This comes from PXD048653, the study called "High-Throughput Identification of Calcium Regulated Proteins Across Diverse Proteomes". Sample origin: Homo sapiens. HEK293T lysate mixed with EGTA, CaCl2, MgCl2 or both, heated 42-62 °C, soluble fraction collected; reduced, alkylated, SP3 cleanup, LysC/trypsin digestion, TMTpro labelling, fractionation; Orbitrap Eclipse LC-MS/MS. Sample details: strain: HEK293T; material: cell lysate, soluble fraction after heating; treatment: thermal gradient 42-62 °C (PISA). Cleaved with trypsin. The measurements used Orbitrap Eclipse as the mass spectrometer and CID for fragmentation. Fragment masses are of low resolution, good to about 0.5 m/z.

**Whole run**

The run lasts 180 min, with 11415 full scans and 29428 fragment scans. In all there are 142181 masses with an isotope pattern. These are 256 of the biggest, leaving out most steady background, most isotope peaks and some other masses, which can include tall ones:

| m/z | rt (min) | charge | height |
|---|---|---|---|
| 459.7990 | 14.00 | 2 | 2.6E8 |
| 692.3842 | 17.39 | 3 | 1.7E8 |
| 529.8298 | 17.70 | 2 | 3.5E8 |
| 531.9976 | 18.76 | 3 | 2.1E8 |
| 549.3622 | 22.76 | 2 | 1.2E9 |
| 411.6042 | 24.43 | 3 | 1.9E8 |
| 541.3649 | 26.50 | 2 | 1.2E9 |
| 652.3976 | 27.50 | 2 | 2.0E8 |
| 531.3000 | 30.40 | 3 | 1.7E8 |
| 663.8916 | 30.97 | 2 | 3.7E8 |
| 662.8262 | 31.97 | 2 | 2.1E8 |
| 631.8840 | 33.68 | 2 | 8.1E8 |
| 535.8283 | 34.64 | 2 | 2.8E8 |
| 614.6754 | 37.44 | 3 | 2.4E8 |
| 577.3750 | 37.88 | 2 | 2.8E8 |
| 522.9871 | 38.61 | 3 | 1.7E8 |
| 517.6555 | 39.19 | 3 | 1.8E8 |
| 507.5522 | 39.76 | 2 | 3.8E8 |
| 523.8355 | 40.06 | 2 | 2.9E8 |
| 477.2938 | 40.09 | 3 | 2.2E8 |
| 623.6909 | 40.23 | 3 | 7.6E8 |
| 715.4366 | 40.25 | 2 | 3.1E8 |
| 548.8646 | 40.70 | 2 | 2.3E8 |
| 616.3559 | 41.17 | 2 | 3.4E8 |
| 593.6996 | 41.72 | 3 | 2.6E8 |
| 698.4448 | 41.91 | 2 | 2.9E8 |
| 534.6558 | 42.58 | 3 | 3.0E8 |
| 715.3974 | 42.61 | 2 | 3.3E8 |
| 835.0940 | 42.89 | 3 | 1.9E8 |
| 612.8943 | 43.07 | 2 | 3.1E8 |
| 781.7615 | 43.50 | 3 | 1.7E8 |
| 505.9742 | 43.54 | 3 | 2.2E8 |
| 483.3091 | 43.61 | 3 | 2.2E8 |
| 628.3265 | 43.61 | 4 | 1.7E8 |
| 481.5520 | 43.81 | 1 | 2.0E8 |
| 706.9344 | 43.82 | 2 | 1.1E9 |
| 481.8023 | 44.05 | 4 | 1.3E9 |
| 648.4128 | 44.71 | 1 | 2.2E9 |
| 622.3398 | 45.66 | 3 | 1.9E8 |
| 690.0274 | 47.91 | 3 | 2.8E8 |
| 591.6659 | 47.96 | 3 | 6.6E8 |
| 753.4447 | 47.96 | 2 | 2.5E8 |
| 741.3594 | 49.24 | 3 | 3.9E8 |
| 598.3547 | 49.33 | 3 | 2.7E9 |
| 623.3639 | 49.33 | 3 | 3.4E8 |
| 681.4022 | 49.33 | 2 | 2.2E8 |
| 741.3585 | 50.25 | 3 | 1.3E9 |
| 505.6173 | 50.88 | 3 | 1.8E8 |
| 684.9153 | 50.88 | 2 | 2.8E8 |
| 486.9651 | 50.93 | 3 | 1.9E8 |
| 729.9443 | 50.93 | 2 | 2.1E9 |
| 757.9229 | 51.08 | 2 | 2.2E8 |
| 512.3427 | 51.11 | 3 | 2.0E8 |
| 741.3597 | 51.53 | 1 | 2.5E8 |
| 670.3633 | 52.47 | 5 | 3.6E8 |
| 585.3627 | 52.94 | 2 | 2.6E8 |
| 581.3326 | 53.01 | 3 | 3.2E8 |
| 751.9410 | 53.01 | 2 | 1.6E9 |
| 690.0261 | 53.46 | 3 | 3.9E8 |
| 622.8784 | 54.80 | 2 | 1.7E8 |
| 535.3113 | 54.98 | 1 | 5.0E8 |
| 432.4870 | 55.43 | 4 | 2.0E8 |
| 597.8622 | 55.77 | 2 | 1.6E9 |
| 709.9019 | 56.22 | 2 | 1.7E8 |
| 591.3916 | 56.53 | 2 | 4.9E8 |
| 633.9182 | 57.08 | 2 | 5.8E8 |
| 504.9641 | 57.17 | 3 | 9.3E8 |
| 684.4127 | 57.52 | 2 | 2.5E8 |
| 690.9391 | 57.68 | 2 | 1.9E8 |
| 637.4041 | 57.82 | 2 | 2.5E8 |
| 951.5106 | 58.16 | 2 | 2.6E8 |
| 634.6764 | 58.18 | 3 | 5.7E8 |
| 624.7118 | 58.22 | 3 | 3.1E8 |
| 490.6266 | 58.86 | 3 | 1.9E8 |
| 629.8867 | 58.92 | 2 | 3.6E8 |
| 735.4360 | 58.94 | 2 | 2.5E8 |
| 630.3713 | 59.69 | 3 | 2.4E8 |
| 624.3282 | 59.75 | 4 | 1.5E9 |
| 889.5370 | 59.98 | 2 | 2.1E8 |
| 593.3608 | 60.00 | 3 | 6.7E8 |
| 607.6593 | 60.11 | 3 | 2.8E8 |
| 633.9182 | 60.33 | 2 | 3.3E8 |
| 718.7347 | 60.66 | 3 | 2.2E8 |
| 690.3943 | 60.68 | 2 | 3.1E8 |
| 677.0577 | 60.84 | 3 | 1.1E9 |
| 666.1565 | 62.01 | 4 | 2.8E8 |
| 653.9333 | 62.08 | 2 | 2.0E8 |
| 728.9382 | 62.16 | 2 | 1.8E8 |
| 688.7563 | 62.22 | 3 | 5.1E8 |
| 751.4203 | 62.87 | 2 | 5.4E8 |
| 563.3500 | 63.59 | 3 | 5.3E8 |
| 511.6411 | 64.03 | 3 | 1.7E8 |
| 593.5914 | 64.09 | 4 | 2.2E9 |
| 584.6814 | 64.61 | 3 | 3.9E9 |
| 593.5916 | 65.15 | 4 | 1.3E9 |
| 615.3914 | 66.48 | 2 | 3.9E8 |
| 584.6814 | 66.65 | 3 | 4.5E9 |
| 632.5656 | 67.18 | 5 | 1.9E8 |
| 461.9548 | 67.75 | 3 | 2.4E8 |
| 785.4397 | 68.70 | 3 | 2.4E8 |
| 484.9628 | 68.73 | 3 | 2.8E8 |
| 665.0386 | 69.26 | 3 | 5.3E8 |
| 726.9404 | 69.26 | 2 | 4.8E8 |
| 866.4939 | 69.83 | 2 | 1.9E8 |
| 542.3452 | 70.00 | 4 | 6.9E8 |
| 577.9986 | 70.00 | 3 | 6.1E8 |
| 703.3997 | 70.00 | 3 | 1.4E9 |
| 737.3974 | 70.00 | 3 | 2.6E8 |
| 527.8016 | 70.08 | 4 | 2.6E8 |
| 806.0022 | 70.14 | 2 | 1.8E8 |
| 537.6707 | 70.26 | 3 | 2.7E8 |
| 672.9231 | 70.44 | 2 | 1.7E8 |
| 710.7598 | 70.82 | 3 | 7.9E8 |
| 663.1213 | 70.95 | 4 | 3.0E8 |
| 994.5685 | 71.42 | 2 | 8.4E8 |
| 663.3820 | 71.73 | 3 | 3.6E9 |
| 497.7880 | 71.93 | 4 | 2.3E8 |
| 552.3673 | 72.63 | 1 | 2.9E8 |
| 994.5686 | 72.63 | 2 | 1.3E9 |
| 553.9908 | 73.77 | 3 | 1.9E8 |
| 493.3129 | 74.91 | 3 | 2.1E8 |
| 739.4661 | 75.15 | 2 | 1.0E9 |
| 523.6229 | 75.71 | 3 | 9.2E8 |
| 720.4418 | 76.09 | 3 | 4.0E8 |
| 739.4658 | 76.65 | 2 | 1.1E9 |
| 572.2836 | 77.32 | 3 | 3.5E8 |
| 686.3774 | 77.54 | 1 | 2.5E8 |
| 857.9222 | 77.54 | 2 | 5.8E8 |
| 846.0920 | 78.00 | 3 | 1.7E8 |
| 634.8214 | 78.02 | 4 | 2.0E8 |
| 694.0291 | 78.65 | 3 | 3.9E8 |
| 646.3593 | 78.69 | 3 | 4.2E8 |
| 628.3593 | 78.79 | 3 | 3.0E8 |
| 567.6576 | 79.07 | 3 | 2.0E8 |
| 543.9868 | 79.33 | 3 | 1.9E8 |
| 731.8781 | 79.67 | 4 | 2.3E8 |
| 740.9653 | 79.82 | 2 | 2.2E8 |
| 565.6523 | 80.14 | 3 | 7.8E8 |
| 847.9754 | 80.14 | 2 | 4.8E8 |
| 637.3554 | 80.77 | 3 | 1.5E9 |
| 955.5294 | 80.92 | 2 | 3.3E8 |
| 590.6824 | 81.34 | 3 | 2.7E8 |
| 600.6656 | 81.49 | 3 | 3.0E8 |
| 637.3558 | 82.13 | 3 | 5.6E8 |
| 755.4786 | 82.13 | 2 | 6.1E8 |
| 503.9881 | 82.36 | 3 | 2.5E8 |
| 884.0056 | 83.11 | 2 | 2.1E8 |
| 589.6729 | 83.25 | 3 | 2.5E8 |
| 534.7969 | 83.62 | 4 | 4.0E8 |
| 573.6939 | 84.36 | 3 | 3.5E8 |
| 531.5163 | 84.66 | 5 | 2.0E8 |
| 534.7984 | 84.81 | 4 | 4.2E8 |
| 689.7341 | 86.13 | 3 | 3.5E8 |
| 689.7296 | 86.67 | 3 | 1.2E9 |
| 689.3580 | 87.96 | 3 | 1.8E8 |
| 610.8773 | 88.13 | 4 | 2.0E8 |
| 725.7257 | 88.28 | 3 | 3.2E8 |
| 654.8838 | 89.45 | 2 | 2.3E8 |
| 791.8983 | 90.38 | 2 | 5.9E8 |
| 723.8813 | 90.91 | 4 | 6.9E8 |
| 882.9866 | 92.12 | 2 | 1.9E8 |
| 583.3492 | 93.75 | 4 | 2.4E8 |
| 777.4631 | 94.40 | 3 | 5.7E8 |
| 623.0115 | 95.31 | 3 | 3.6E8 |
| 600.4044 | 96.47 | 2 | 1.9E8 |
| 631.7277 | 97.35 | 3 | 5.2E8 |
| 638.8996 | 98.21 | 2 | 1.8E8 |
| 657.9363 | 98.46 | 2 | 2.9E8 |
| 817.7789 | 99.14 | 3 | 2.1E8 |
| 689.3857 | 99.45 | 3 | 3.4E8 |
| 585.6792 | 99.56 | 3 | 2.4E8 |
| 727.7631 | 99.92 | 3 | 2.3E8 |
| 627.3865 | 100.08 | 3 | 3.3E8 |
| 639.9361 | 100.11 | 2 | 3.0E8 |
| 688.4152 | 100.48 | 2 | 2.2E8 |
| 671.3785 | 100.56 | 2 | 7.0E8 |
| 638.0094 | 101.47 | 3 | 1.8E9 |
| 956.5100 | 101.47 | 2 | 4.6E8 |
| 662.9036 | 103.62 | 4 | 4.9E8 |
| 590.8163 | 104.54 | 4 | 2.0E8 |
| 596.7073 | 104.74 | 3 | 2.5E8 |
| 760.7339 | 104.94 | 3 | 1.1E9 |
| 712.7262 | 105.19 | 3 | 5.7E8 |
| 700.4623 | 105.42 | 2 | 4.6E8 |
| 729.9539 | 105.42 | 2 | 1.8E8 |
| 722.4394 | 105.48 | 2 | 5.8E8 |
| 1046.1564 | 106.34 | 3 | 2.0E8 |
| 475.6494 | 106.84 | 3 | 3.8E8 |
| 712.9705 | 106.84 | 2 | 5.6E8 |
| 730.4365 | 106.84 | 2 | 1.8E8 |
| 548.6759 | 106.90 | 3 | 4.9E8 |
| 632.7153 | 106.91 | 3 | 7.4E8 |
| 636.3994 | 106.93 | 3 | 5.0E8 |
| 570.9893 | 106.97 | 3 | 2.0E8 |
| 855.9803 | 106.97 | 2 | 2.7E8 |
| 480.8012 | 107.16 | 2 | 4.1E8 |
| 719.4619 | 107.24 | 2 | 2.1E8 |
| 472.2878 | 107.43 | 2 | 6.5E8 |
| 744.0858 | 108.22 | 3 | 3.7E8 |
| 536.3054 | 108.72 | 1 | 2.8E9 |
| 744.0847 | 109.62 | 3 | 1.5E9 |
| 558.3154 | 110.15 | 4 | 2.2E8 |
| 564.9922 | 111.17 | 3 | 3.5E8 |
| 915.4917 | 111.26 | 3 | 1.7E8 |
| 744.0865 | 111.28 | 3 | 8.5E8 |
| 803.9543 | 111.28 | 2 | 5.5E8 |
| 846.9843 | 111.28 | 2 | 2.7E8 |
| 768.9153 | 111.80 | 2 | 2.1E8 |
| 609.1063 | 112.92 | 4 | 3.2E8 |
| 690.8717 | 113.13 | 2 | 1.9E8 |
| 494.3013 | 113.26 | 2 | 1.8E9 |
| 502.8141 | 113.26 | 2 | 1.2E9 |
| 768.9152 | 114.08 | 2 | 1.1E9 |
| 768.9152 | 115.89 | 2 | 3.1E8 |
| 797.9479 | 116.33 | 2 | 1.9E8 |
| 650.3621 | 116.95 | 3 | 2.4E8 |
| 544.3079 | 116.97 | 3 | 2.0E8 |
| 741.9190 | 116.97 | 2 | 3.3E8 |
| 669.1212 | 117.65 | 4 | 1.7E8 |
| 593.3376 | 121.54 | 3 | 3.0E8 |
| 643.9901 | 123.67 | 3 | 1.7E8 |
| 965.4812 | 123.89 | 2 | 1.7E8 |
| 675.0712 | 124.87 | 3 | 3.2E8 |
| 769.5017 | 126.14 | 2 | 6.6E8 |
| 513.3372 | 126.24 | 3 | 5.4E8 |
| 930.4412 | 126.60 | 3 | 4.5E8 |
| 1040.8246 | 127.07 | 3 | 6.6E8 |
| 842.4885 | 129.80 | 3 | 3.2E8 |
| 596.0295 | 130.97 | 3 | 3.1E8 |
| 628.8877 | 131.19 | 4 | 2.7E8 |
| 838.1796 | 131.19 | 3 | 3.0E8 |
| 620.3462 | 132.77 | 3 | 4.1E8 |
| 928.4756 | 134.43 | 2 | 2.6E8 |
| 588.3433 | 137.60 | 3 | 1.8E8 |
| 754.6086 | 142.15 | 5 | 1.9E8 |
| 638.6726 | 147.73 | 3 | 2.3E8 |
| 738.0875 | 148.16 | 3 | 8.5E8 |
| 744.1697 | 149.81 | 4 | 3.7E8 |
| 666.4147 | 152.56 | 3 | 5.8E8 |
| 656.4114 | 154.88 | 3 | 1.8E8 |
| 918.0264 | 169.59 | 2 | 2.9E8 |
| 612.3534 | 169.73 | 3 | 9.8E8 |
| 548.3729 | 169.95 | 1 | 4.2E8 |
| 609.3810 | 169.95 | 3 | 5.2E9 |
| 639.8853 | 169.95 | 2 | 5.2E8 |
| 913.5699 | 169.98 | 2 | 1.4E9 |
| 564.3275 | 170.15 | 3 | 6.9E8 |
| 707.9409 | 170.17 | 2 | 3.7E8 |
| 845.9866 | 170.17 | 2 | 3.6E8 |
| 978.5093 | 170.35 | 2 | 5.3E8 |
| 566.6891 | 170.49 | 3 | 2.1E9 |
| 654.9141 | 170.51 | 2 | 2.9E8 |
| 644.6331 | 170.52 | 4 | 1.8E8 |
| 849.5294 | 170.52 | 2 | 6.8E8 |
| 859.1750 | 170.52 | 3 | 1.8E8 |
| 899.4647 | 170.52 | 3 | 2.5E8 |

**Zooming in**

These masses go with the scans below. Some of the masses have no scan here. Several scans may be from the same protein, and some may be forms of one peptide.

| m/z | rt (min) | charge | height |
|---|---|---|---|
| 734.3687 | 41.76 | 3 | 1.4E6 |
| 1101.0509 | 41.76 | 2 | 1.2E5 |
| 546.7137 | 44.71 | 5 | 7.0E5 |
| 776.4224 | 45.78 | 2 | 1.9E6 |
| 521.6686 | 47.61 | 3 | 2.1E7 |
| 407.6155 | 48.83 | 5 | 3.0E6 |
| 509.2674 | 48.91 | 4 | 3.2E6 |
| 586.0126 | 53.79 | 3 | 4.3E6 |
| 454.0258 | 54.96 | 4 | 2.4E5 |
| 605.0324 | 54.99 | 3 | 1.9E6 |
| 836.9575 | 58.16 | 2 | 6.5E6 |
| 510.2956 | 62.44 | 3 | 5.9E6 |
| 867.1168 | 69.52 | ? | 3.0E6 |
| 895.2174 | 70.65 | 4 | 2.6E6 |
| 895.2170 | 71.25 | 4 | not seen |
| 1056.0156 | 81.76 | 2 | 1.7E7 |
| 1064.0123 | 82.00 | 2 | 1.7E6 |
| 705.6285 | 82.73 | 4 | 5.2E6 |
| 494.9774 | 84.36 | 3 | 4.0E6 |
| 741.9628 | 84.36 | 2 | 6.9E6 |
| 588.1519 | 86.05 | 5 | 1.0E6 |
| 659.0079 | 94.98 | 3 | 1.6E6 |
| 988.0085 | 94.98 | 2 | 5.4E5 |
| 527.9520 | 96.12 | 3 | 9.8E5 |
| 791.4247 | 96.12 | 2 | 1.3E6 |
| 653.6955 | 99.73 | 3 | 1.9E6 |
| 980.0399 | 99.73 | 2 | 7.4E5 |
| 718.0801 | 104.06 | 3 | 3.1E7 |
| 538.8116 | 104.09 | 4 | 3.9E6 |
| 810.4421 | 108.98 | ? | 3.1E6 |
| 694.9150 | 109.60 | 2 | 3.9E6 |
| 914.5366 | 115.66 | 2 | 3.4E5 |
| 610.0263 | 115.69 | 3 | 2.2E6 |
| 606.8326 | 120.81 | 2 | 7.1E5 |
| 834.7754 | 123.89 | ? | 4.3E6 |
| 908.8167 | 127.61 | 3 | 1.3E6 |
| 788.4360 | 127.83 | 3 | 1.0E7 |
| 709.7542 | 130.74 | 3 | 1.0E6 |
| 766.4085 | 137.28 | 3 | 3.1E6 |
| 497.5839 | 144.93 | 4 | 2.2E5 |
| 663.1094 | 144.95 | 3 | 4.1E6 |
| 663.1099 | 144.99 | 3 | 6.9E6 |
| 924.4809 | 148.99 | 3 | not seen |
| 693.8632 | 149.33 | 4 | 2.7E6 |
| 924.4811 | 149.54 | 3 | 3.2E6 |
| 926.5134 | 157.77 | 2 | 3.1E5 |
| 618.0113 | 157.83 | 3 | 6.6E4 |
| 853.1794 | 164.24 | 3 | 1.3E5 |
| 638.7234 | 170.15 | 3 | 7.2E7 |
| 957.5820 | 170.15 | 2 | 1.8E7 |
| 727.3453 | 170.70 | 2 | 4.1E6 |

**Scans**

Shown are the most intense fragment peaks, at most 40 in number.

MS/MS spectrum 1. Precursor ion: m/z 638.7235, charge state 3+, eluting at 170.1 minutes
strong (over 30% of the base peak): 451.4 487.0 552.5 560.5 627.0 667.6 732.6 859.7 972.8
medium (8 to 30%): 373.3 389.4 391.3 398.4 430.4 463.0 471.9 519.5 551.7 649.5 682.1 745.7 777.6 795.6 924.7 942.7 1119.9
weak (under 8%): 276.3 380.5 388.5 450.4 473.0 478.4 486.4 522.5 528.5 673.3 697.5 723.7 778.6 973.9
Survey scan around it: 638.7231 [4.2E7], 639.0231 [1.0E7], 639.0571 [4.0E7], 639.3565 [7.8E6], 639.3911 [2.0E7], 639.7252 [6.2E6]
Plausible peptides:
1. [+304.2071]-TLLLNIFQDTK[+304.2071]	confident
Identified fragments: 451.4 y1+, 552.5 y2+, 667.6 y3+, 795.6 y4+, 398.4 y4++, 942.7 y5+, 471.9 y5++, 528.5 y6++, 519.5 b2+, 745.7 b4+, 859.7 b5+, 430.4 b5++, 972.8 b6+, 487.0 b6++, 1119.9 b7+, 560.5 b7++, 682.1 b9++, 732.6 b10++, 649.5 y3-H2O+, 777.6 y4-H2O+, 924.7 y5-H2O+, 463.0 y5-H2O++, 551.7 b7-H2O++, 723.7 b10-H2O++, 973.9 b6+ iso1

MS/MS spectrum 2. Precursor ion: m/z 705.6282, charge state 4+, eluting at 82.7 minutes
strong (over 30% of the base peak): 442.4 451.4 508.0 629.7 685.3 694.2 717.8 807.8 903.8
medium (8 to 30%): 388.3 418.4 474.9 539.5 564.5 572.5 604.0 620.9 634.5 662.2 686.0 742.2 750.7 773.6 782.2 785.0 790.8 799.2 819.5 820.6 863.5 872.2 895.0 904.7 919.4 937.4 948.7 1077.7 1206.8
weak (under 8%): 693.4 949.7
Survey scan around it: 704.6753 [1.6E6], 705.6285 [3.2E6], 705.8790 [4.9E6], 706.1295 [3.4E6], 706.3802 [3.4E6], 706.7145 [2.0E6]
Plausible peptides:
1. [+304.2071]-LSEGQEEENLENEMK[+304.2071]K[+304.2071]	confident
Identified fragments: 451.4 y1+, 442.4 y2++, 508.0 y3++, 572.5 y4++, 629.7 y5++, 694.2 y6++, 750.7 y7++, 807.8 y8++, 872.2 y9++, 418.4 b1+, 634.5 b3+, 819.5 b5+, 948.7 b6+, 1077.7 b7+, 1206.8 b8+, 604.0 b8++, 717.8 b10++, 782.2 b11++, 903.8 b13++, 820.6 b5+ iso1, 949.7 b6+ iso1

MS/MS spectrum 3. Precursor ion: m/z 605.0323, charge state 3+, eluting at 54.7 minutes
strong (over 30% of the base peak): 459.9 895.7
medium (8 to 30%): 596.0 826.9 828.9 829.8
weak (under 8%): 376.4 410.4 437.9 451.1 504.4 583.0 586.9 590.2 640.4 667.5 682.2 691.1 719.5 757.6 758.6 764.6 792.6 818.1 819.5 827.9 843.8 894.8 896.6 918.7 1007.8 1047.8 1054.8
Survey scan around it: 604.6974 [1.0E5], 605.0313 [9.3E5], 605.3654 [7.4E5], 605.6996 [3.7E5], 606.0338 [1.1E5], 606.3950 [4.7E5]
Plausible peptides:
1. [+304.2071]-AYQIDPTLRK[+304.2071]	fairly confident
Identified fragments: 459.9 y5++, 895.7 b5+, 896.6 b5+ iso1

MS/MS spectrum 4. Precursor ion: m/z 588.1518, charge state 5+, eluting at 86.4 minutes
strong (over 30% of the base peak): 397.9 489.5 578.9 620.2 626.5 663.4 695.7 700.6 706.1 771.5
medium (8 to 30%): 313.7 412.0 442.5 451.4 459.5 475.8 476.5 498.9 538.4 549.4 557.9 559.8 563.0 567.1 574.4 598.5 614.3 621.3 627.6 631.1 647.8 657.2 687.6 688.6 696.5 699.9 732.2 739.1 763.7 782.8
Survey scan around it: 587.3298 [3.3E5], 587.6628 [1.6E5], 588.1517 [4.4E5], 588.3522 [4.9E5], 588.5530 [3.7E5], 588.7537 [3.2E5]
Plausible peptides:
1. [+304.2071]-ALHPVQFYLTSHGGQLK[+304.2071]K[+304.2071]	confident
Identified fragments: 451.4 y1+, 620.2 y6++, 732.2 y8++, 782.8 y9++, 663.4 y12+++, 706.1 y13+++, 771.5 y15+++, 489.5 b2+, 626.5 b3+, 412.0 b5++, 549.4 b7++, 631.1 b8++, 687.6 b9++, 598.5 a3+, 627.6 b3+ iso1

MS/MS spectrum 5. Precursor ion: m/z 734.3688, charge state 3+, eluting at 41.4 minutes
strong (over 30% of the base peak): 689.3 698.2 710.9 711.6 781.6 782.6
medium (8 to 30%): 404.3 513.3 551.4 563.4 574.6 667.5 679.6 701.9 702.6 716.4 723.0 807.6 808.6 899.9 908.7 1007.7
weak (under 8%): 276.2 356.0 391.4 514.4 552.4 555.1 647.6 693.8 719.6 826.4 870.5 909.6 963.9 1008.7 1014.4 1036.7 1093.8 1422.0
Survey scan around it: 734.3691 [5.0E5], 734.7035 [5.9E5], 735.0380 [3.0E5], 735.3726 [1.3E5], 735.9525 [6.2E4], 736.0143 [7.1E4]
Plausible peptides:
1. [+304.2071]-GSNFAPETGQTAGQFQTR	confident
Identified fragments: 404.3 y3+, 551.4 y4+, 679.6 y5+, 807.6 y7+, 908.7 y8+, 1036.7 y9+, 1093.8 y10+, 710.9 y13++, 563.4 b3+, 356.0 b4++, 781.6 b5+, 391.4 b5++, 1007.7 b7+, 555.1 b8++, 647.6 b10++, 698.2 b11++, 826.4 b14++, 899.9 b15++, 963.9 b16++, 1014.4 b17++, 719.6 y6-NH3+, 574.6 b9-H2O++, 689.3 b11-H2O++, 552.4 y4+ iso1, 782.6 b5+ iso1, 808.6 y7+ iso1, 909.6 y8+ iso1, 1008.7 b7+ iso1

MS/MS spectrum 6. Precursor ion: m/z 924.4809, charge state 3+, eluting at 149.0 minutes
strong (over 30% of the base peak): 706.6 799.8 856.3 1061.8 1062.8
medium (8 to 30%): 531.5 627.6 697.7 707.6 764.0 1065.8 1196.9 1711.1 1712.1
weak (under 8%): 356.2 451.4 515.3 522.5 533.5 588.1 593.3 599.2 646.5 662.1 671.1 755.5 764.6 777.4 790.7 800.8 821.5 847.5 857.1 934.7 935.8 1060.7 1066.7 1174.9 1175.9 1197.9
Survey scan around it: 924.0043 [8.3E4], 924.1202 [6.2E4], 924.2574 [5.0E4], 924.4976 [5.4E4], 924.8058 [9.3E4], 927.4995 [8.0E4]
Plausible peptides:
1. [+304.2071]-NGMTLLMMGSADALPEEPSAK[+304.2071]	fairly confident
Identified fragments: 451.4 y1+, 522.5 y2+, 706.6 y4+, 1061.8 y7+, 531.5 y7++, 1174.9 y8+, 588.1 y8++, 821.5 b5+, 934.7 b6+, 1065.8 b7+, 533.5 b7++, 1196.9 b8+, 627.6 b9++, 671.1 b10++, 764.0 b12++, 799.8 b13++, 1711.1 b14+, 856.3 b14++, 662.1 b10-H2O++, 697.7 b11-H2O++, 790.7 b13-H2O++, 707.6 y4+ iso1, 935.8 b6+ iso1, 1062.8 y7+ iso1, 1066.7 b7+ iso1, 1175.9 y8+ iso1, 1197.9 b8+ iso1, 1712.1 b14+ iso1

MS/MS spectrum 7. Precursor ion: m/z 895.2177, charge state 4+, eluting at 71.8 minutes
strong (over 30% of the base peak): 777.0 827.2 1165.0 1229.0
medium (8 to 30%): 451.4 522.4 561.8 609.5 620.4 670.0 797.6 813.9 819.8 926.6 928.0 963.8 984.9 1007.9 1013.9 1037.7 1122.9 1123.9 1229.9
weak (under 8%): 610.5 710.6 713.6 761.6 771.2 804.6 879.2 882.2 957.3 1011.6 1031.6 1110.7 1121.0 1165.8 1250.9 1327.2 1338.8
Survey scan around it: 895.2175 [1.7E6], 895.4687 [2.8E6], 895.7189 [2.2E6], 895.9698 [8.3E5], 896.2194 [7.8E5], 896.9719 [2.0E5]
Plausible peptides:
1. [+304.2071]-C[+57.0215]SDNTEVEVSNLENK[+304.2071]QPVESTSAK[+304.2071]	confident
Identified fragments: 451.4 y1+, 522.4 y2+, 609.5 y3+, 710.6 y4+, 797.6 y5+, 926.6 y6+, 1122.9 y8+, 1250.9 y9+, 963.8 y12++, 1121.0 y15++, 1011.6 b6+, 1110.7 b7+, 620.4 b8++, 1338.8 b9+, 670.0 b9++, 827.2 b12++, 1165.0 b15++, 1229.0 b16++, 610.5 y3+ iso1, 1123.9 y8+ iso1

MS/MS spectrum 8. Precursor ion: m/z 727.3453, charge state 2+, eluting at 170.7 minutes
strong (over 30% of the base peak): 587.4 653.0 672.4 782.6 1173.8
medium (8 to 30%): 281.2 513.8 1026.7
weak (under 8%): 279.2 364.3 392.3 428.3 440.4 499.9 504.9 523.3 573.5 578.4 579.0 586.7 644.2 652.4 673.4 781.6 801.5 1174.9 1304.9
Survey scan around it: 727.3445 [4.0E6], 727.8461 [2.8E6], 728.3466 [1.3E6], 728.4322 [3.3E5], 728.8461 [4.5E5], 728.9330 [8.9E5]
Plausible peptides:
1. [+304.2071]-SNFEPFFMM	confident
Identified fragments: 281.2 y2+, 428.3 y3+, 672.4 y5+, 801.5 y6+, 392.3 b1+, 782.6 b4+, 1026.7 b6+, 1173.8 b7+, 364.3 a1+, 673.4 y5+ iso1, 1174.9 b7+ iso1

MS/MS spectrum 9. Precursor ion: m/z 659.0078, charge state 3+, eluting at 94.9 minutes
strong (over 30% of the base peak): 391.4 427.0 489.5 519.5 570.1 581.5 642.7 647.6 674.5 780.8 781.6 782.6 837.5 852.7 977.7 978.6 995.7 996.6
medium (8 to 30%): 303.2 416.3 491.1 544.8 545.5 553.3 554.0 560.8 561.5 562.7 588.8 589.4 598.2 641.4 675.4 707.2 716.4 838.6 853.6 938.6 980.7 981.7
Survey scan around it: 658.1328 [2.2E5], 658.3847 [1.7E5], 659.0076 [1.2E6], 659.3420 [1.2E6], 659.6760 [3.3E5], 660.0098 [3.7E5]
Plausible peptides:
1. [+304.2071]-YLAEAQGTYEELQR	confident
Identified fragments: 303.2 y2+, 416.3 y3+, 545.5 y4+, 674.5 y5+, 837.5 y6+, 938.6 y7+, 995.7 y8+, 562.7 y9++, 598.2 y10++, 581.5 b2+, 781.6 b4+, 852.7 b5+, 980.7 b6+, 491.1 b6++, 519.5 b7++, 570.1 b8++, 780.8 b11++, 642.7 b9-H2O++, 707.2 b10-H2O++, 675.4 y5+ iso1, 782.6 b4+ iso1, 838.6 y6+ iso1, 853.6 b5+ iso1, 981.7 b6+ iso1

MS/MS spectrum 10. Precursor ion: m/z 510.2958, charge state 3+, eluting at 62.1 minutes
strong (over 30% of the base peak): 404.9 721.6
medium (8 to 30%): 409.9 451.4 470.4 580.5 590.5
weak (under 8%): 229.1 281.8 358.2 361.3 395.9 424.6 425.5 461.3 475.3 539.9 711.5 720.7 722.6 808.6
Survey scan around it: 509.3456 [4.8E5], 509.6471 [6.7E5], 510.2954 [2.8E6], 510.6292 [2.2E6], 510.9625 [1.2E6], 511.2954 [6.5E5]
Plausible peptides:
1. [+304.2071]-SVVMPMEK[+304.2071]	confident
Identified fragments: 451.4 y1+, 580.5 y2+, 711.5 y3+, 808.6 y4+, 404.9 y4++, 470.4 y5++, 590.5 b3+, 721.6 b4+, 361.3 b4++, 409.9 b5++, 475.3 b6++, 539.9 b7++, 395.9 y4-H2O++, 722.6 b4+ iso1

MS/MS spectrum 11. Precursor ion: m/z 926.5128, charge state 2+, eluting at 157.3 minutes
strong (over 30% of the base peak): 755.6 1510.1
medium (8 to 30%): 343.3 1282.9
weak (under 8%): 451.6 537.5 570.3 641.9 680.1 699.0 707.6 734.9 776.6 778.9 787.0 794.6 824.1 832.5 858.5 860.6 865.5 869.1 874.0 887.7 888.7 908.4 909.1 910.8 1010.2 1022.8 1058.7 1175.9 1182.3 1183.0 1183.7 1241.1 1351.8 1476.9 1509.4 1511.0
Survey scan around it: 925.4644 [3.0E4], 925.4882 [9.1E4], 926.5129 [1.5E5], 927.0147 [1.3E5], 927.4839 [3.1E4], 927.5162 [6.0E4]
Plausible peptides:
1. [+304.2071]-AFLASPEYVNLPIN	confident
Identified fragments: 343.3 y3+, 570.3 y5+, 832.5 y7+, 1058.7 y9+, 1476.9 y13+, 707.6 b4+, 794.6 b5+, 1183.7 b8+, 1282.9 b9+, 1510.1 b11+, 776.6 b5-H2O+, 1511.0 b11+ iso1

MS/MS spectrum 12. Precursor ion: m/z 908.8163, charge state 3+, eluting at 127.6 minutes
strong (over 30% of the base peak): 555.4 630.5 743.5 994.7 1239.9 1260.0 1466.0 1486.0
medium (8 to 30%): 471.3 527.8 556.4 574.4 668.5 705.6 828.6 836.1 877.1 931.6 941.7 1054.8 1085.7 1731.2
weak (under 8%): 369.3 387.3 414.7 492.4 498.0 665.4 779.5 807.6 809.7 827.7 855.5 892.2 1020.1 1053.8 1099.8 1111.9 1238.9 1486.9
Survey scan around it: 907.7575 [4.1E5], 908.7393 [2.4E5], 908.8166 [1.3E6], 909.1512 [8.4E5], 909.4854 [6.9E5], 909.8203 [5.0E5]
Plausible peptides:
1. [+304.2071]-SIC[+57.0215]YLLGQPEPPAPGTALPAPDR	confident
Identified fragments: 387.3 y3+, 555.4 y5+, 668.5 y6+, 994.7 y10+, 498.0 y10++, 1260.0 y13+, 630.5 y13++, 1486.0 y15+, 743.5 y15++, 807.6 y16++, 836.1 y17++, 665.4 b3+, 828.6 b4+, 941.7 b5+, 1054.8 b6+, 1111.9 b7+, 1239.9 b8+, 1466.0 b10+, 1731.2 b13+, 1085.7 b18++, 556.4 y5+ iso1, 1486.9 y15+ iso1

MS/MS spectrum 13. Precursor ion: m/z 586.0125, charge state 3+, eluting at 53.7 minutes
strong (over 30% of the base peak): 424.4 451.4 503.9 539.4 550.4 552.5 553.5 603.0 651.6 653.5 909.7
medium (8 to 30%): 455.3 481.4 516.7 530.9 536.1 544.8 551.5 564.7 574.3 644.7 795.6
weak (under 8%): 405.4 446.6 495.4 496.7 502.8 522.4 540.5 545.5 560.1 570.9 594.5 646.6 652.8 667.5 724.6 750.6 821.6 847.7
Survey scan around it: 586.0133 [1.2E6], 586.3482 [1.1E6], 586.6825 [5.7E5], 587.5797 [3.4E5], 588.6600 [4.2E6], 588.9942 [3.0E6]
Plausible peptides:
1. [+304.2071]-QSFQNPVVTK[+304.2071]	confident
Identified fragments: 451.4 y1+, 552.5 y2+, 651.6 y3+, 750.6 y4+, 847.7 y5+, 424.4 y5++, 481.4 y6++, 545.5 y7++, 667.5 b3+, 795.6 b4+, 909.7 b5+, 455.3 b5++, 503.9 b6++, 553.5 b7++, 603.0 b8++, 653.5 b9++, 644.7 b9-H2O++, 405.4 a1+, 652.8 y3+ iso1

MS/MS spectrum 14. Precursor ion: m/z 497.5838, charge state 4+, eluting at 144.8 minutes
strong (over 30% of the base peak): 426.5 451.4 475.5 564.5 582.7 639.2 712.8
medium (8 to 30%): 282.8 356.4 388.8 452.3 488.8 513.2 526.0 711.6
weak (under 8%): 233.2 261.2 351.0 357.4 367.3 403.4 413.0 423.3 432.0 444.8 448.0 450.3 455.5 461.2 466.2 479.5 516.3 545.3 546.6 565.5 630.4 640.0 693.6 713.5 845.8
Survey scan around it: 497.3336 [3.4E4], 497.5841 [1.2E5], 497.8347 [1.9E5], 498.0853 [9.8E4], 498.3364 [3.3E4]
Plausible peptides:
1. [+304.2071]-LK[+304.2071]AEILFLK[+304.2071]	confident
Identified fragments: 451.4 y1+, 564.5 y2+, 282.8 y2++, 711.6 y3+, 356.4 y3++, 413.0 y4++, 526.0 b4++, 582.7 b5++, 639.2 b6++, 712.8 b7++, 452.3 y1+ iso1, 565.5 y2+ iso1

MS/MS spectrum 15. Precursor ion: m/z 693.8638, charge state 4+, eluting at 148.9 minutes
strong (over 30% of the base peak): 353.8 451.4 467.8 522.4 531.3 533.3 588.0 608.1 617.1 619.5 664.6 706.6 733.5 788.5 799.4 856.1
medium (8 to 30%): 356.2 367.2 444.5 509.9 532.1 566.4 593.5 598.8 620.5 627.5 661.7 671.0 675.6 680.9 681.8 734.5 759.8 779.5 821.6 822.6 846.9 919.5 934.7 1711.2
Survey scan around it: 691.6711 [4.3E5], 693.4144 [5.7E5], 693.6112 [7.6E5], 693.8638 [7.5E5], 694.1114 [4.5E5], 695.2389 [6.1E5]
Plausible peptides:
1. [+304.2071]-NGMTLLMMGSADALPEEPSAK[+304.2071] via the M+1 peak	confident
Identified fragments: 451.4 y1+, 522.4 y2+, 353.8 y4++, 531.3 y7++, 588.0 y8++, 680.9 y10++, 759.8 y12++, 788.5 y13++, 919.5 y15++, 821.6 b5+, 934.7 b6+, 467.8 b6++, 598.8 b8++, 627.5 b9++, 671.0 b10++, 799.4 b13++, 856.1 b14++, 779.5 y13-H2O++, 846.9 b14-H2O++, 706.6 y4+ or b11++

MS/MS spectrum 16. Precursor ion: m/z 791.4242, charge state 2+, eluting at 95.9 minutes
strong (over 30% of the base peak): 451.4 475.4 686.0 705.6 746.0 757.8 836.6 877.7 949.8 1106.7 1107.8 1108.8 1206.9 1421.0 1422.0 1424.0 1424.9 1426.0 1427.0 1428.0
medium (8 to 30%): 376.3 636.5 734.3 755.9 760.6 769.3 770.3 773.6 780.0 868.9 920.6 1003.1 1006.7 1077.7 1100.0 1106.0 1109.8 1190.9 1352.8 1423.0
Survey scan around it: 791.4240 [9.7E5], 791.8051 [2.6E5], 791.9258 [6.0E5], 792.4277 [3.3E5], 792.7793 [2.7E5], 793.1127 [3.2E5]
Plausible peptides:
1. [+304.2071]-AVTEMLQLC[+57.0215]GR	confident
Identified fragments: 877.7 y7+, 1006.7 y8+, 1107.8 y9+, 1206.9 y10+, 376.3 b1+, 475.4 b2+, 705.6 b4+, 836.6 b5+, 949.8 b6+, 1077.7 b7+, 1190.9 b8+, 1108.8 y9+ iso1

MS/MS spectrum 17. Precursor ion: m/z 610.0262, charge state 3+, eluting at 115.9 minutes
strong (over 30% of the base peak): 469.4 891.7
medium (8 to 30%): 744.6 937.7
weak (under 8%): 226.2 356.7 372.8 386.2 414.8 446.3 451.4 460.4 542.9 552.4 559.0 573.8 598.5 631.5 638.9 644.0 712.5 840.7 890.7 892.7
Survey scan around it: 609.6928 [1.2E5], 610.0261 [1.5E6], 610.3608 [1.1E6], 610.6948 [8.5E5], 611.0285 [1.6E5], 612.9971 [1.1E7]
Plausible peptides:
1. [+304.2071]-IVNLFPQC[+57.0215]TK[+304.2071]	confident
Identified fragments: 451.4 y1+, 552.4 y2+, 712.5 y3+, 937.7 y5+, 469.4 y5++, 542.9 y6++, 631.5 b3+, 744.6 b4+, 372.8 b4++, 891.7 b5+, 446.3 b5++, 638.9 b8++, 460.4 y5-H2O++, 892.7 b5+ iso1

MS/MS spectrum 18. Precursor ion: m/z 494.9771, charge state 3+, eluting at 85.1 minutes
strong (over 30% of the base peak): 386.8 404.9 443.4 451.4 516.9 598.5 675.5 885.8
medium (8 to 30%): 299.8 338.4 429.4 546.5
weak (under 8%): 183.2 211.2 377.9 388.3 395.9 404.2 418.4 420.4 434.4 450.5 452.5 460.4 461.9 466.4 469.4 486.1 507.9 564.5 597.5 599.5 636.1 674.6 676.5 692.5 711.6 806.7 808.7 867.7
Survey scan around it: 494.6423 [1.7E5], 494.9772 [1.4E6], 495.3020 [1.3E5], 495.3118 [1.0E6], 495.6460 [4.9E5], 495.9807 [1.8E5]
Plausible peptides:
1. [+304.2071]-IQEPLFK[+304.2071]	fairly confident
Identified fragments: 451.4 y1+, 598.5 y2+, 299.8 y2++, 711.6 y3+, 808.7 y4+, 404.9 y4++, 469.4 y5++, 418.4 b1+, 546.5 b2+, 675.5 b3+, 338.4 b3++, 386.8 b4++, 885.8 b5+, 443.4 b5++, 516.9 b6++, 460.4 y5-H2O++, 377.9 b4-H2O++, 867.7 b5-H2O+, 507.9 b6-H2O++, 452.5 y1+ iso1, 599.5 y2+ iso1, 676.5 b3+ iso1

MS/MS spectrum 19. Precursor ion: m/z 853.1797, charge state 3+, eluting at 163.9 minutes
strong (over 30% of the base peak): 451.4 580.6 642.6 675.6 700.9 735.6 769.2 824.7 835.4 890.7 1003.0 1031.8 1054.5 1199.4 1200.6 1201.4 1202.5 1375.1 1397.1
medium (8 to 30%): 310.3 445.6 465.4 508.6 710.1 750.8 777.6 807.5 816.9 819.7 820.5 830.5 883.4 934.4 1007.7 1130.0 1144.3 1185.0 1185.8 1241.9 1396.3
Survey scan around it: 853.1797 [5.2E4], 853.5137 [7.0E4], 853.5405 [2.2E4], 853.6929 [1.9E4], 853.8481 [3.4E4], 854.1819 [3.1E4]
Plausible peptides:
1. [+304.2071]-AC[+57.0215]QIIASILVGK[+304.2071]DEK[+304.2071]	confident
Identified fragments: 451.4 y1+, 580.6 y2+, 1185.0 y5+, 642.6 y6++, 1397.1 y7+, 777.6 b4+, 890.7 b5+, 1054.5 b14++

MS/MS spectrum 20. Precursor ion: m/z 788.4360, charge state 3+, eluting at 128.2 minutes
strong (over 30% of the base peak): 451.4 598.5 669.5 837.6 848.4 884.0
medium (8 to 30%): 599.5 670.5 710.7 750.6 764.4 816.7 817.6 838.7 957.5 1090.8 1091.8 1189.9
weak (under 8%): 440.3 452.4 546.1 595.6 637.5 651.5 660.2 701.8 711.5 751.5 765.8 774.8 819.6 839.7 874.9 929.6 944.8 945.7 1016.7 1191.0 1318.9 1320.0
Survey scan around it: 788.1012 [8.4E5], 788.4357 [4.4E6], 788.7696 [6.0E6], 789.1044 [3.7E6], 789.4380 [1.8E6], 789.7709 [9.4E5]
Plausible peptides:
1. [+304.2071]-ATC[+57.0215]ISPGVVETQFAFK[+304.2071]	confident
Identified fragments: 451.4 y1+, 598.5 y2+, 669.5 y3+, 816.7 y4+, 944.8 y5+, 764.4 y11++, 750.6 b4+, 837.6 b5+, 1090.8 b8+, 546.1 b8++, 1189.9 b9+, 595.6 b9++, 1318.9 b10+, 660.2 b10++, 710.7 b11++, 774.8 b12++, 848.4 b13++, 819.6 b5-H2O+, 765.8 b12-H2O++, 452.4 y1+ iso1, 599.5 y2+ iso1, 670.5 y3+ iso1, 751.5 b4+ iso1, 817.6 y4+ iso1, 838.7 b5+ iso1, 1091.8 b8+ iso1, 1191.0 b9+ iso1, 1320.0 b10+ iso1

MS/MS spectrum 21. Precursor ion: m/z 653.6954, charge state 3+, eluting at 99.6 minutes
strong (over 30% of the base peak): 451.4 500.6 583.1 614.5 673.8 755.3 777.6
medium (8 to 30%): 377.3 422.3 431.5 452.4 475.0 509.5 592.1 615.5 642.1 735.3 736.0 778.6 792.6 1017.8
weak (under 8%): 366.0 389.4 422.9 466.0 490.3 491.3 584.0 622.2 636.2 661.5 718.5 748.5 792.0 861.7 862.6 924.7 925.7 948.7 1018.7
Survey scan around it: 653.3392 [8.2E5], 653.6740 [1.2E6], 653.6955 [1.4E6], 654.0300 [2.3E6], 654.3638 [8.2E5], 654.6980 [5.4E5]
Plausible peptides:
1. [+304.2071]-EQVSISSFYYK[+304.2071]	confident
Identified fragments: 451.4 y1+, 614.5 y2+, 777.6 y3+, 389.4 y3++, 924.7 y4+, 661.5 b3+, 748.5 b4+, 861.7 b5+, 431.5 b5++, 948.7 b6+, 475.0 b6++, 592.1 b8++, 673.8 b9++, 755.3 b10++, 422.3 b5-H2O++, 466.0 b6-H2O++, 509.5 b7-H2O++, 583.1 b8-H2O++, 452.4 y1+ iso1, 615.5 y2+ iso1, 778.6 y3+ iso1, 862.6 b5+ iso1

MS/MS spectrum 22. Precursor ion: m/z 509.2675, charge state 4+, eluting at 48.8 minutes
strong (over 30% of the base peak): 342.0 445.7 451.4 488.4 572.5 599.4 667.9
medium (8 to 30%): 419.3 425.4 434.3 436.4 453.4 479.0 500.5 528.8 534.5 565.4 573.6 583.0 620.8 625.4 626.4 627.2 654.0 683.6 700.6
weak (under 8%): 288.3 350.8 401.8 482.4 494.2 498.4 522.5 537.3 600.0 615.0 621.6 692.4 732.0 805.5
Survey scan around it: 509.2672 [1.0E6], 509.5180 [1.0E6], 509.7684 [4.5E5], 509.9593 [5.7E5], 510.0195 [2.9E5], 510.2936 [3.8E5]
Plausible peptides:
1. [+304.2071]-ETVRDYEHQFHLR	confident
Identified fragments: 288.3 y2+, 425.4 y3+, 572.5 y4+, 700.6 y5+, 350.8 y5++, 419.3 y6++, 565.4 y8++, 434.3 b1+, 453.4 b5++, 599.4 b7++, 667.9 b8++, 445.7 b8+++, 732.0 b9++, 488.4 b9+++, 805.5 b10++, 573.6 y4+ iso1

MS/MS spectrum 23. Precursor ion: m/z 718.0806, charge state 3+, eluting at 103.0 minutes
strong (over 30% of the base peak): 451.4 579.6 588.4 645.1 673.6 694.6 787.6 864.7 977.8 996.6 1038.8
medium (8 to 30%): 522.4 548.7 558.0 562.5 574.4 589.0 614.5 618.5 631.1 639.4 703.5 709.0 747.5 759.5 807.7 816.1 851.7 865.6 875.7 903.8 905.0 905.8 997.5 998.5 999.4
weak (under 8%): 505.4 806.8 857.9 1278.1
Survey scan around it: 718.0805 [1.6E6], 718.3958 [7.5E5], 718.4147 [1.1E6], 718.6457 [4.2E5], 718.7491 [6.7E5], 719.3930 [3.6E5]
Plausible peptides:
1. [+304.2071]-SLLEQYHLGLDQK[+304.2071]	confident
Identified fragments: 451.4 y1+, 579.6 y2+, 694.6 y3+, 807.7 y4+, 864.7 y5+, 977.8 y6+, 558.0 y7++, 639.4 y8++, 703.5 y9++, 505.4 b2+, 618.5 b3+, 747.5 b4+, 875.7 b5+, 1038.8 b6+, 588.4 b7++, 645.1 b8++, 673.6 b9++, 787.6 b11++, 851.7 b12++, 562.5 y2-NH3+, 865.6 y5+ iso1

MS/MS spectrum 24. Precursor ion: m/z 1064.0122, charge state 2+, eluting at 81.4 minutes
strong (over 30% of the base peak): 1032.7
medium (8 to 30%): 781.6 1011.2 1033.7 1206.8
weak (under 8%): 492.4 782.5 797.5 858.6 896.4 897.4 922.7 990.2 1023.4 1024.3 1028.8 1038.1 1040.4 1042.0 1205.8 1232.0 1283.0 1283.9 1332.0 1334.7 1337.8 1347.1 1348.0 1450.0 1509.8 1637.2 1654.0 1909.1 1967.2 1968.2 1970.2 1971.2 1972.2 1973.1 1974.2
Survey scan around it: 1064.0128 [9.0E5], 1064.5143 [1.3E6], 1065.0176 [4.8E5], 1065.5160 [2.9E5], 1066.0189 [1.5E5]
Plausible peptides:
1. [+304.2071]-GIGM[+15.9949]NEPLVDC[+57.0215]EGYPR	fairly confident
Identified fragments: 492.4 y4+, 781.6 y6+, 896.4 y7+, 1205.8 y10+, 1334.7 y11+, 922.7 b6+, 1232.0 b9+, 1347.1 b10+

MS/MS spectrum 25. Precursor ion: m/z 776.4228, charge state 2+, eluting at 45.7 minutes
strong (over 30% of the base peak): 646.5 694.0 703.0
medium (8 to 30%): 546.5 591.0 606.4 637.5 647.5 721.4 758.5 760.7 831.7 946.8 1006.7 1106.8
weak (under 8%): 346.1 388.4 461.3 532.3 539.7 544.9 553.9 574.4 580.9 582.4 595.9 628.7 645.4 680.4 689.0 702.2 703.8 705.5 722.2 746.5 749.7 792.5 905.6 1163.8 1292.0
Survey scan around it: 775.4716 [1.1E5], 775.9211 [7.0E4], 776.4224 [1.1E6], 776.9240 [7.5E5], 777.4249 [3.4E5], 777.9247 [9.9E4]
Plausible peptides:
1. K[+304.2071]ITIADC[+57.0215]GQLE	confident
Identified fragments: 606.4 y5+, 721.4 y6+, 792.5 y7+, 905.6 y8+, 1006.7 y9+, 546.5 b2+, 647.5 b3+, 760.7 b4+, 831.7 b5+, 946.8 b6+, 1106.8 b7+, 1163.8 b8+, 1292.0 b9+, 646.5 b9++, 703.0 b10++, 637.5 b9-H2O++, 694.0 b10-H2O++, 722.2 y6+ iso1

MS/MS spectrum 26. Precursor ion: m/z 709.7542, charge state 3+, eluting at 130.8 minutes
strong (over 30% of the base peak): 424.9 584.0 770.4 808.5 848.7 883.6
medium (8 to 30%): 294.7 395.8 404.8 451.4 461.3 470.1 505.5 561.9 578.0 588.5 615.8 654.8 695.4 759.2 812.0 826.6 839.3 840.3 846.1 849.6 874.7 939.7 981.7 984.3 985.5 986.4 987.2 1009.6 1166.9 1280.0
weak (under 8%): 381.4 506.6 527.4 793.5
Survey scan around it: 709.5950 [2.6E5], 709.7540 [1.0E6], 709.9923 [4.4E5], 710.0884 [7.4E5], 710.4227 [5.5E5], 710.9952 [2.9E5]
Plausible peptides:
1. [+304.2071]-AFTTTLNLLPYHK[+304.2071]	confident
Identified fragments: 451.4 y1+, 588.5 y2+, 848.7 y4+, 424.9 y4++, 826.6 b5+, 939.7 b6+, 527.4 b7++, 1166.9 b8+, 584.0 b8++, 1280.0 b9+, 770.4 b11++, 839.3 b12++, 505.5 b2-H2O+, 506.6 b2-H2O+ iso1, 849.6 y4+ iso1

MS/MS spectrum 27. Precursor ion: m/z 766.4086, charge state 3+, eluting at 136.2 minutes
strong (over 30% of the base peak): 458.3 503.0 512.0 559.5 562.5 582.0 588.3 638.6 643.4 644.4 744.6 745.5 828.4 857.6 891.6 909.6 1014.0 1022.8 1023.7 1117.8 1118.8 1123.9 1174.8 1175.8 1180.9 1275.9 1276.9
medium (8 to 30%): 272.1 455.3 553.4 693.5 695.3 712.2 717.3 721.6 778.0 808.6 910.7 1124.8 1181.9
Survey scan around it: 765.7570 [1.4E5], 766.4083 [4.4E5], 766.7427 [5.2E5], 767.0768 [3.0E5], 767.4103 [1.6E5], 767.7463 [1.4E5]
Plausible peptides:
1. [+304.2071]-TSSLDTITGPYLTGQWPR	confident
Identified fragments: 458.3 y3+, 643.4 y5+, 744.6 y6+, 857.6 y7+, 1117.8 y9+, 559.5 y9++, 1174.8 y10+, 588.3 y10++, 1275.9 y11+, 638.6 y11++, 695.3 y12++, 693.5 b4+, 808.6 b5+, 909.6 b6+, 1022.8 b7+, 1123.9 b8+, 1180.9 b9+, 828.4 b13++, 891.6 b6-H2O+, 582.0 b9-H2O++, 712.2 b11-H2O++, 562.5 b3-H2O+ or b8++, 644.4 y5+ iso1, 910.7 b6+ iso1, 1023.7 b7+ iso1, 1118.8 y9+ iso1, 1124.8 b8+ iso1, 1181.9 b9+ iso1

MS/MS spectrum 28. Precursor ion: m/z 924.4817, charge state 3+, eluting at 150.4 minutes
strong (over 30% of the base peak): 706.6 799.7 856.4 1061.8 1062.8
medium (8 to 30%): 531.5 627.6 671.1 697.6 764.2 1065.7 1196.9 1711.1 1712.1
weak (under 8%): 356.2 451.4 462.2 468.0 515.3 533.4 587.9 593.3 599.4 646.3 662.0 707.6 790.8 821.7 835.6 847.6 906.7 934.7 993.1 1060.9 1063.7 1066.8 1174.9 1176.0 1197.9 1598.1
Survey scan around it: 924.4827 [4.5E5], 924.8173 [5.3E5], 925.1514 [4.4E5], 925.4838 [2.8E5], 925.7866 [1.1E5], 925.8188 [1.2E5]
Same precursor as scan 6. The peaks in common include that scan's b14+, b14++, y1+, y4+, y7+, y7++, y8+ and y8++.
Plausible peptides:
1. [+304.2071]-NGMTLLMMGSADALPEEPSAK[+304.2071]	fairly confident
Identified fragments: 451.4 y1+, 706.6 y4+, 835.6 y5+, 1061.8 y7+, 531.5 y7++, 1174.9 y8+, 587.9 y8++, 821.7 b5+, 934.7 b6+, 468.0 b6++, 1065.7 b7+, 533.4 b7++, 1196.9 b8+, 627.6 b9++, 671.1 b10++, 764.2 b12++, 799.7 b13++, 1711.1 b14+, 856.4 b14++, 662.0 b10-H2O++, 697.6 b11-H2O++, 790.8 b13-H2O++, 906.7 a6+, 1062.8 y7+ iso1, 1066.8 b7+ iso1, 1197.9 b8+ iso1, 1712.1 b14+ iso1

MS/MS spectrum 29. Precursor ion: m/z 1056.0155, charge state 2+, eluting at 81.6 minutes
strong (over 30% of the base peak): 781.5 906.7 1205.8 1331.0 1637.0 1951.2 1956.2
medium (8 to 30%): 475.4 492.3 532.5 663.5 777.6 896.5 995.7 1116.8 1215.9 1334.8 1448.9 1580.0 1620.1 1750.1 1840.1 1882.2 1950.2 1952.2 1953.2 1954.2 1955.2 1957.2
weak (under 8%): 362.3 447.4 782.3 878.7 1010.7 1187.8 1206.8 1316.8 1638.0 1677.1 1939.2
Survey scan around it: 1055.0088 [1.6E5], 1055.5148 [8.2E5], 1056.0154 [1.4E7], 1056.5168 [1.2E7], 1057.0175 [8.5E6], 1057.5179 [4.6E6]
Relative to scan 24, this peptide measures about 15.99 Da lighter. The peaks in common include scan 24's y4+, y6+, y7+, y10+ and y11+. Shifted by that mass: scan 24's b6+ to 906.7, b9+ to 1215.9, b10+ to 1331.0.
Plausible peptides:
1. [+304.2071]-GIGMNEPLVDC[+57.0215]EGYPR	confident
Identified fragments: 492.3 y4+, 781.5 y6+, 896.5 y7+, 995.7 y8+, 1205.8 y10+, 1334.8 y11+, 1448.9 y12+, 1580.0 y13+, 1637.0 y14+, 1750.1 y15+, 362.3 b1+, 532.5 b3+, 663.5 b4+, 777.6 b5+, 906.7 b6+, 1116.8 b8+, 1215.9 b9+, 1331.0 b10+, 1620.1 b12+, 1677.1 b13+, 1840.1 b14+, 1316.8 y11-H2O+, 447.4 a2+, 878.7 a6+, 475.4 y4-NH3+ or b2+, 782.3 y6+ iso1, 1206.8 y10+ iso1, 1638.0 y14+ iso1

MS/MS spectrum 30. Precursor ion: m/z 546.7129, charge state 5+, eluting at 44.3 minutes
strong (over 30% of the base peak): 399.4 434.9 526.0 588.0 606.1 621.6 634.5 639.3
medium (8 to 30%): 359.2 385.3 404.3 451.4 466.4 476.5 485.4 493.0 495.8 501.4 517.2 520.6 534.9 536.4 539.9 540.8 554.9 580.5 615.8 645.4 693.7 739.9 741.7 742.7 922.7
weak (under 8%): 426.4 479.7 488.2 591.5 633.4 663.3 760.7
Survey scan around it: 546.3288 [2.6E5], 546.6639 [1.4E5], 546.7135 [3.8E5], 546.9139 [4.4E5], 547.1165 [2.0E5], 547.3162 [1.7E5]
Plausible peptides:
1. [+304.2071]-ASGNYATVISHNPETK[+304.2071]K[+304.2071]	confident
Identified fragments: 451.4 y1+, 493.0 y3++, 606.1 y5++, 663.3 y6++, 588.0 y10+++, 621.6 y11+++, 645.4 y12+++, 520.6 b3+, 634.5 b4+, 399.4 b5++, 434.9 b6++, 534.9 b8++, 591.5 b9++, 526.0 b8-H2O++

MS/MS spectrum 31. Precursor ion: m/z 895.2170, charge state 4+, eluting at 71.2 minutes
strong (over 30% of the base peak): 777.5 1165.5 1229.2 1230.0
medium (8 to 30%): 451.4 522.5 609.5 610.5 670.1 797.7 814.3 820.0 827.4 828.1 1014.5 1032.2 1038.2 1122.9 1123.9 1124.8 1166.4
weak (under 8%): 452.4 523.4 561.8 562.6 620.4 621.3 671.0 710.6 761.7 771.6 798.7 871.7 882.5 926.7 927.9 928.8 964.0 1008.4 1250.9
The same precursor as scan 7. Recurring here: scan 7's y1+, y2+, y3+, y4+, y5+, y6+, y8+ and y9+.
Plausible peptides:
1. [+304.2071]-C[+57.0215]SDNTEVEVSNLENK[+304.2071]QPVESTSAK[+304.2071]	fairly confident
Identified fragments: 451.4 y1+, 522.5 y2+, 609.5 y3+, 710.6 y4+, 797.7 y5+, 926.7 y6+, 1122.9 y8+, 1250.9 y9+, 882.5 b5+, 620.4 b8++, 670.1 b9++, 452.4 y1+ iso1, 523.4 y2+ iso1, 1123.9 y8+ iso1

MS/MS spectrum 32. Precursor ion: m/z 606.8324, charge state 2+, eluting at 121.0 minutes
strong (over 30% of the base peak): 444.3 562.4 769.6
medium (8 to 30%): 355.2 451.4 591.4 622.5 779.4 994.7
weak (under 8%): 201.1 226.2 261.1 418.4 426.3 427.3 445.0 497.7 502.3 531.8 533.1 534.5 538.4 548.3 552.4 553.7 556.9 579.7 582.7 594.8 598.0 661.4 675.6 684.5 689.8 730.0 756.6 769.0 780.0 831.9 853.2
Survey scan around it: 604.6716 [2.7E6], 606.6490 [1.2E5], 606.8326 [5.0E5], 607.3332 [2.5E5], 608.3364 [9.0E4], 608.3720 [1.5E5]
Plausible peptides:
1. [+304.2071]-LGFFPQEA	confident
Identified fragments: 444.3 y4+, 591.4 y5+, 418.4 b1+, 622.5 b3+, 769.6 b4+, 994.7 b6+, 201.1 y2-H2O+, 426.3 y4-H2O+, 598.0 precursor-H2O++

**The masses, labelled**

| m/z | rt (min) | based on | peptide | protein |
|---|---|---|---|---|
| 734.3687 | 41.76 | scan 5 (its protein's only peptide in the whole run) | [+304.2071]-GSNFAPETGQTAGQFQTR | ARNT (rests on one peptide) |
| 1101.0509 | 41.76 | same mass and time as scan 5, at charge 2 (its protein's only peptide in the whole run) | [+304.2071]-GSNFAPETGQTAGQFQTR | ARNT (rests on one peptide) |
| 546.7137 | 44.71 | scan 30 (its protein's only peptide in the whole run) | [+304.2071]-ASGNYATVISHNPETK[+304.2071]K[+304.2071] | RPL8 (rests on one peptide) |
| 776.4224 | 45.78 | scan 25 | K[+304.2071]ITIADC[+57.0215]GQLE | PPIA |
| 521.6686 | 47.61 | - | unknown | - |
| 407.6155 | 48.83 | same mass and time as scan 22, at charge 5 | [+304.2071]-ETVRDYEHQFHLR | RABEP1 |
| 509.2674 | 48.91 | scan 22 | [+304.2071]-ETVRDYEHQFHLR | RABEP1 |
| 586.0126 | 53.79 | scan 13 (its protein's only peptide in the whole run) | [+304.2071]-QSFQNPVVTK[+304.2071] | RNF113A (rests on one peptide) |
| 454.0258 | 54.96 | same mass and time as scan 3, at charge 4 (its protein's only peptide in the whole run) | [+304.2071]-AYQIDPTLRK[+304.2071] | ASCC3 (rests on one peptide) |
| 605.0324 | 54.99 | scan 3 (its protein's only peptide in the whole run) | [+304.2071]-AYQIDPTLRK[+304.2071] | ASCC3 (rests on one peptide) |
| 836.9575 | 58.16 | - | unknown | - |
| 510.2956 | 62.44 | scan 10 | [+304.2071]-SVVMPMEK[+304.2071] | RABEP1 |
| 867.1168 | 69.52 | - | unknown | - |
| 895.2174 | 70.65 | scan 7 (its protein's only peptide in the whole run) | [+304.2071]-C[+57.0215]SDNTEVEVSNLENK[+304.2071]QPVESTSAK[+304.2071] | ANLN (rests on one peptide) |
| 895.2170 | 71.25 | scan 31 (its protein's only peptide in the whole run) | [+304.2071]-C[+57.0215]SDNTEVEVSNLENK[+304.2071]QPVESTSAK[+304.2071] | ANLN (rests on one peptide) |
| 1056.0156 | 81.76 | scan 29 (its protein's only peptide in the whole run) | [+304.2071]-GIGMNEPLVDC[+57.0215]EGYPR | PSMD9 (rests on one peptide) |
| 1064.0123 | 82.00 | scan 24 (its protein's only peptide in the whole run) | [+304.2071]-GIGM[+15.9949]NEPLVDC[+57.0215]EGYPR | PSMD9 (rests on one peptide) |
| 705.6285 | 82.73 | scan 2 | [+304.2071]-LSEGQEEENLENEMK[+304.2071]K[+304.2071] | RABEP1 |
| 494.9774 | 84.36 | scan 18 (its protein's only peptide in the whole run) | [+304.2071]-IQEPLFK[+304.2071] | PPP2R5B (or a close relative) (rests on one peptide) |
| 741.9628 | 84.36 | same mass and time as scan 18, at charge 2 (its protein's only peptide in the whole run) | [+304.2071]-IQEPLFK[+304.2071] | PPP2R5B (or a close relative) (rests on one peptide) |
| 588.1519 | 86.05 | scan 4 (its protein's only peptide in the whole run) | [+304.2071]-ALHPVQFYLTSHGGQLK[+304.2071]K[+304.2071] | TRMT10A (rests on one peptide) |
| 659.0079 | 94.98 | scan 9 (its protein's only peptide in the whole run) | [+304.2071]-YLAEAQGTYEELQR | POLG (rests on one peptide) |
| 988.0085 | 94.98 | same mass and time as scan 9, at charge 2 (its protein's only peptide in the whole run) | [+304.2071]-YLAEAQGTYEELQR | POLG (rests on one peptide) |
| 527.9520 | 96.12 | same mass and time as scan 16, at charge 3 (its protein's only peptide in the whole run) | [+304.2071]-AVTEMLQLC[+57.0215]GR | NSL1 (rests on one peptide) |
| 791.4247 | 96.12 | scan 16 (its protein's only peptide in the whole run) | [+304.2071]-AVTEMLQLC[+57.0215]GR | NSL1 (rests on one peptide) |
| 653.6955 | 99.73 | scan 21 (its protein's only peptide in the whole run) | [+304.2071]-EQVSISSFYYK[+304.2071] | WDR59 (rests on one peptide) |
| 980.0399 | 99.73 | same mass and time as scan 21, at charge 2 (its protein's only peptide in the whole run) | [+304.2071]-EQVSISSFYYK[+304.2071] | WDR59 (rests on one peptide) |
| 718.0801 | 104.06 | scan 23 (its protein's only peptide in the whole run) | [+304.2071]-SLLEQYHLGLDQK[+304.2071] | GUSB (rests on one peptide) |
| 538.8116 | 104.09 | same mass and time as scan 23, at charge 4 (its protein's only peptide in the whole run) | [+304.2071]-SLLEQYHLGLDQK[+304.2071] | GUSB (rests on one peptide) |
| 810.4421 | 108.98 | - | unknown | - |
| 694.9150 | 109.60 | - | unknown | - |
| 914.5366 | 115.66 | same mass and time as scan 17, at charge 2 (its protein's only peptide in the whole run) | [+304.2071]-IVNLFPQC[+57.0215]TK[+304.2071] | SCRN3 (rests on one peptide) |
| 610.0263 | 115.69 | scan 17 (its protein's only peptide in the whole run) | [+304.2071]-IVNLFPQC[+57.0215]TK[+304.2071] | SCRN3 (rests on one peptide) |
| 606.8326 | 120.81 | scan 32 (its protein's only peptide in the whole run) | [+304.2071]-LGFFPQEA | RAB3IL1 (rests on one peptide) |
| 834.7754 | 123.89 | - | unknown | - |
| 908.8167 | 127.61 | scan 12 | [+304.2071]-SIC[+57.0215]YLLGQPEPPAPGTALPAPDR | RNF123 |
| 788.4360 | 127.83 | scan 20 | [+304.2071]-ATC[+57.0215]ISPGVVETQFAFK[+304.2071] | DHRS11 |
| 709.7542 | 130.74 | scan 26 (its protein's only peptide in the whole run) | [+304.2071]-AFTTTLNLLPYHK[+304.2071] | NRDC (rests on one peptide) |
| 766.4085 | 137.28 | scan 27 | [+304.2071]-TSSLDTITGPYLTGQWPR | GLCCI1 |
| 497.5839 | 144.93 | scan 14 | [+304.2071]-LK[+304.2071]AEILFLK[+304.2071] | RABEP1 |
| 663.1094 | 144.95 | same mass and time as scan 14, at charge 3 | [+304.2071]-LK[+304.2071]AEILFLK[+304.2071] | RABEP1 |
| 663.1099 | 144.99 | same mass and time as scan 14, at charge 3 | [+304.2071]-LK[+304.2071]AEILFLK[+304.2071] | RABEP1 |
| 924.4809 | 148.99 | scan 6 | [+304.2071]-NGMTLLMMGSADALPEEPSAK[+304.2071] | USP14 |
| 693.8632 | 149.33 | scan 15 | [+304.2071]-NGMTLLMMGSADALPEEPSAK[+304.2071] via the M+1 peak | USP14 |
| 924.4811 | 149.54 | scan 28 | [+304.2071]-NGMTLLMMGSADALPEEPSAK[+304.2071] | USP14 |
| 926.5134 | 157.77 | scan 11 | [+304.2071]-AFLASPEYVNLPIN | GSTP1 |
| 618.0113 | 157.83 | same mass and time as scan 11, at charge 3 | [+304.2071]-AFLASPEYVNLPIN | GSTP1 |
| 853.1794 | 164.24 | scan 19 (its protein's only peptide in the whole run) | [+304.2071]-AC[+57.0215]QIIASILVGK[+304.2071]DEK[+304.2071] | POLR3A (rests on one peptide) |
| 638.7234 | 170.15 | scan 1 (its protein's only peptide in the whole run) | [+304.2071]-TLLLNIFQDTK[+304.2071] | ERO1B (rests on one peptide) |
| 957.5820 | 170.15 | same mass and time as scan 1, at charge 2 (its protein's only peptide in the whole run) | [+304.2071]-TLLLNIFQDTK[+304.2071] | ERO1B (rests on one peptide) |
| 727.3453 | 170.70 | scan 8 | [+304.2071]-SNFEPFFMM | GNS |

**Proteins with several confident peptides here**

- Scans 2, 10, 14 and 22: 4 peptides of Rab GTPase-binding effector protein 1 (RABEP1, Q15276). These scans cover residues 123-135, 161-176, 186-193 and 702-710 of its 862 residues.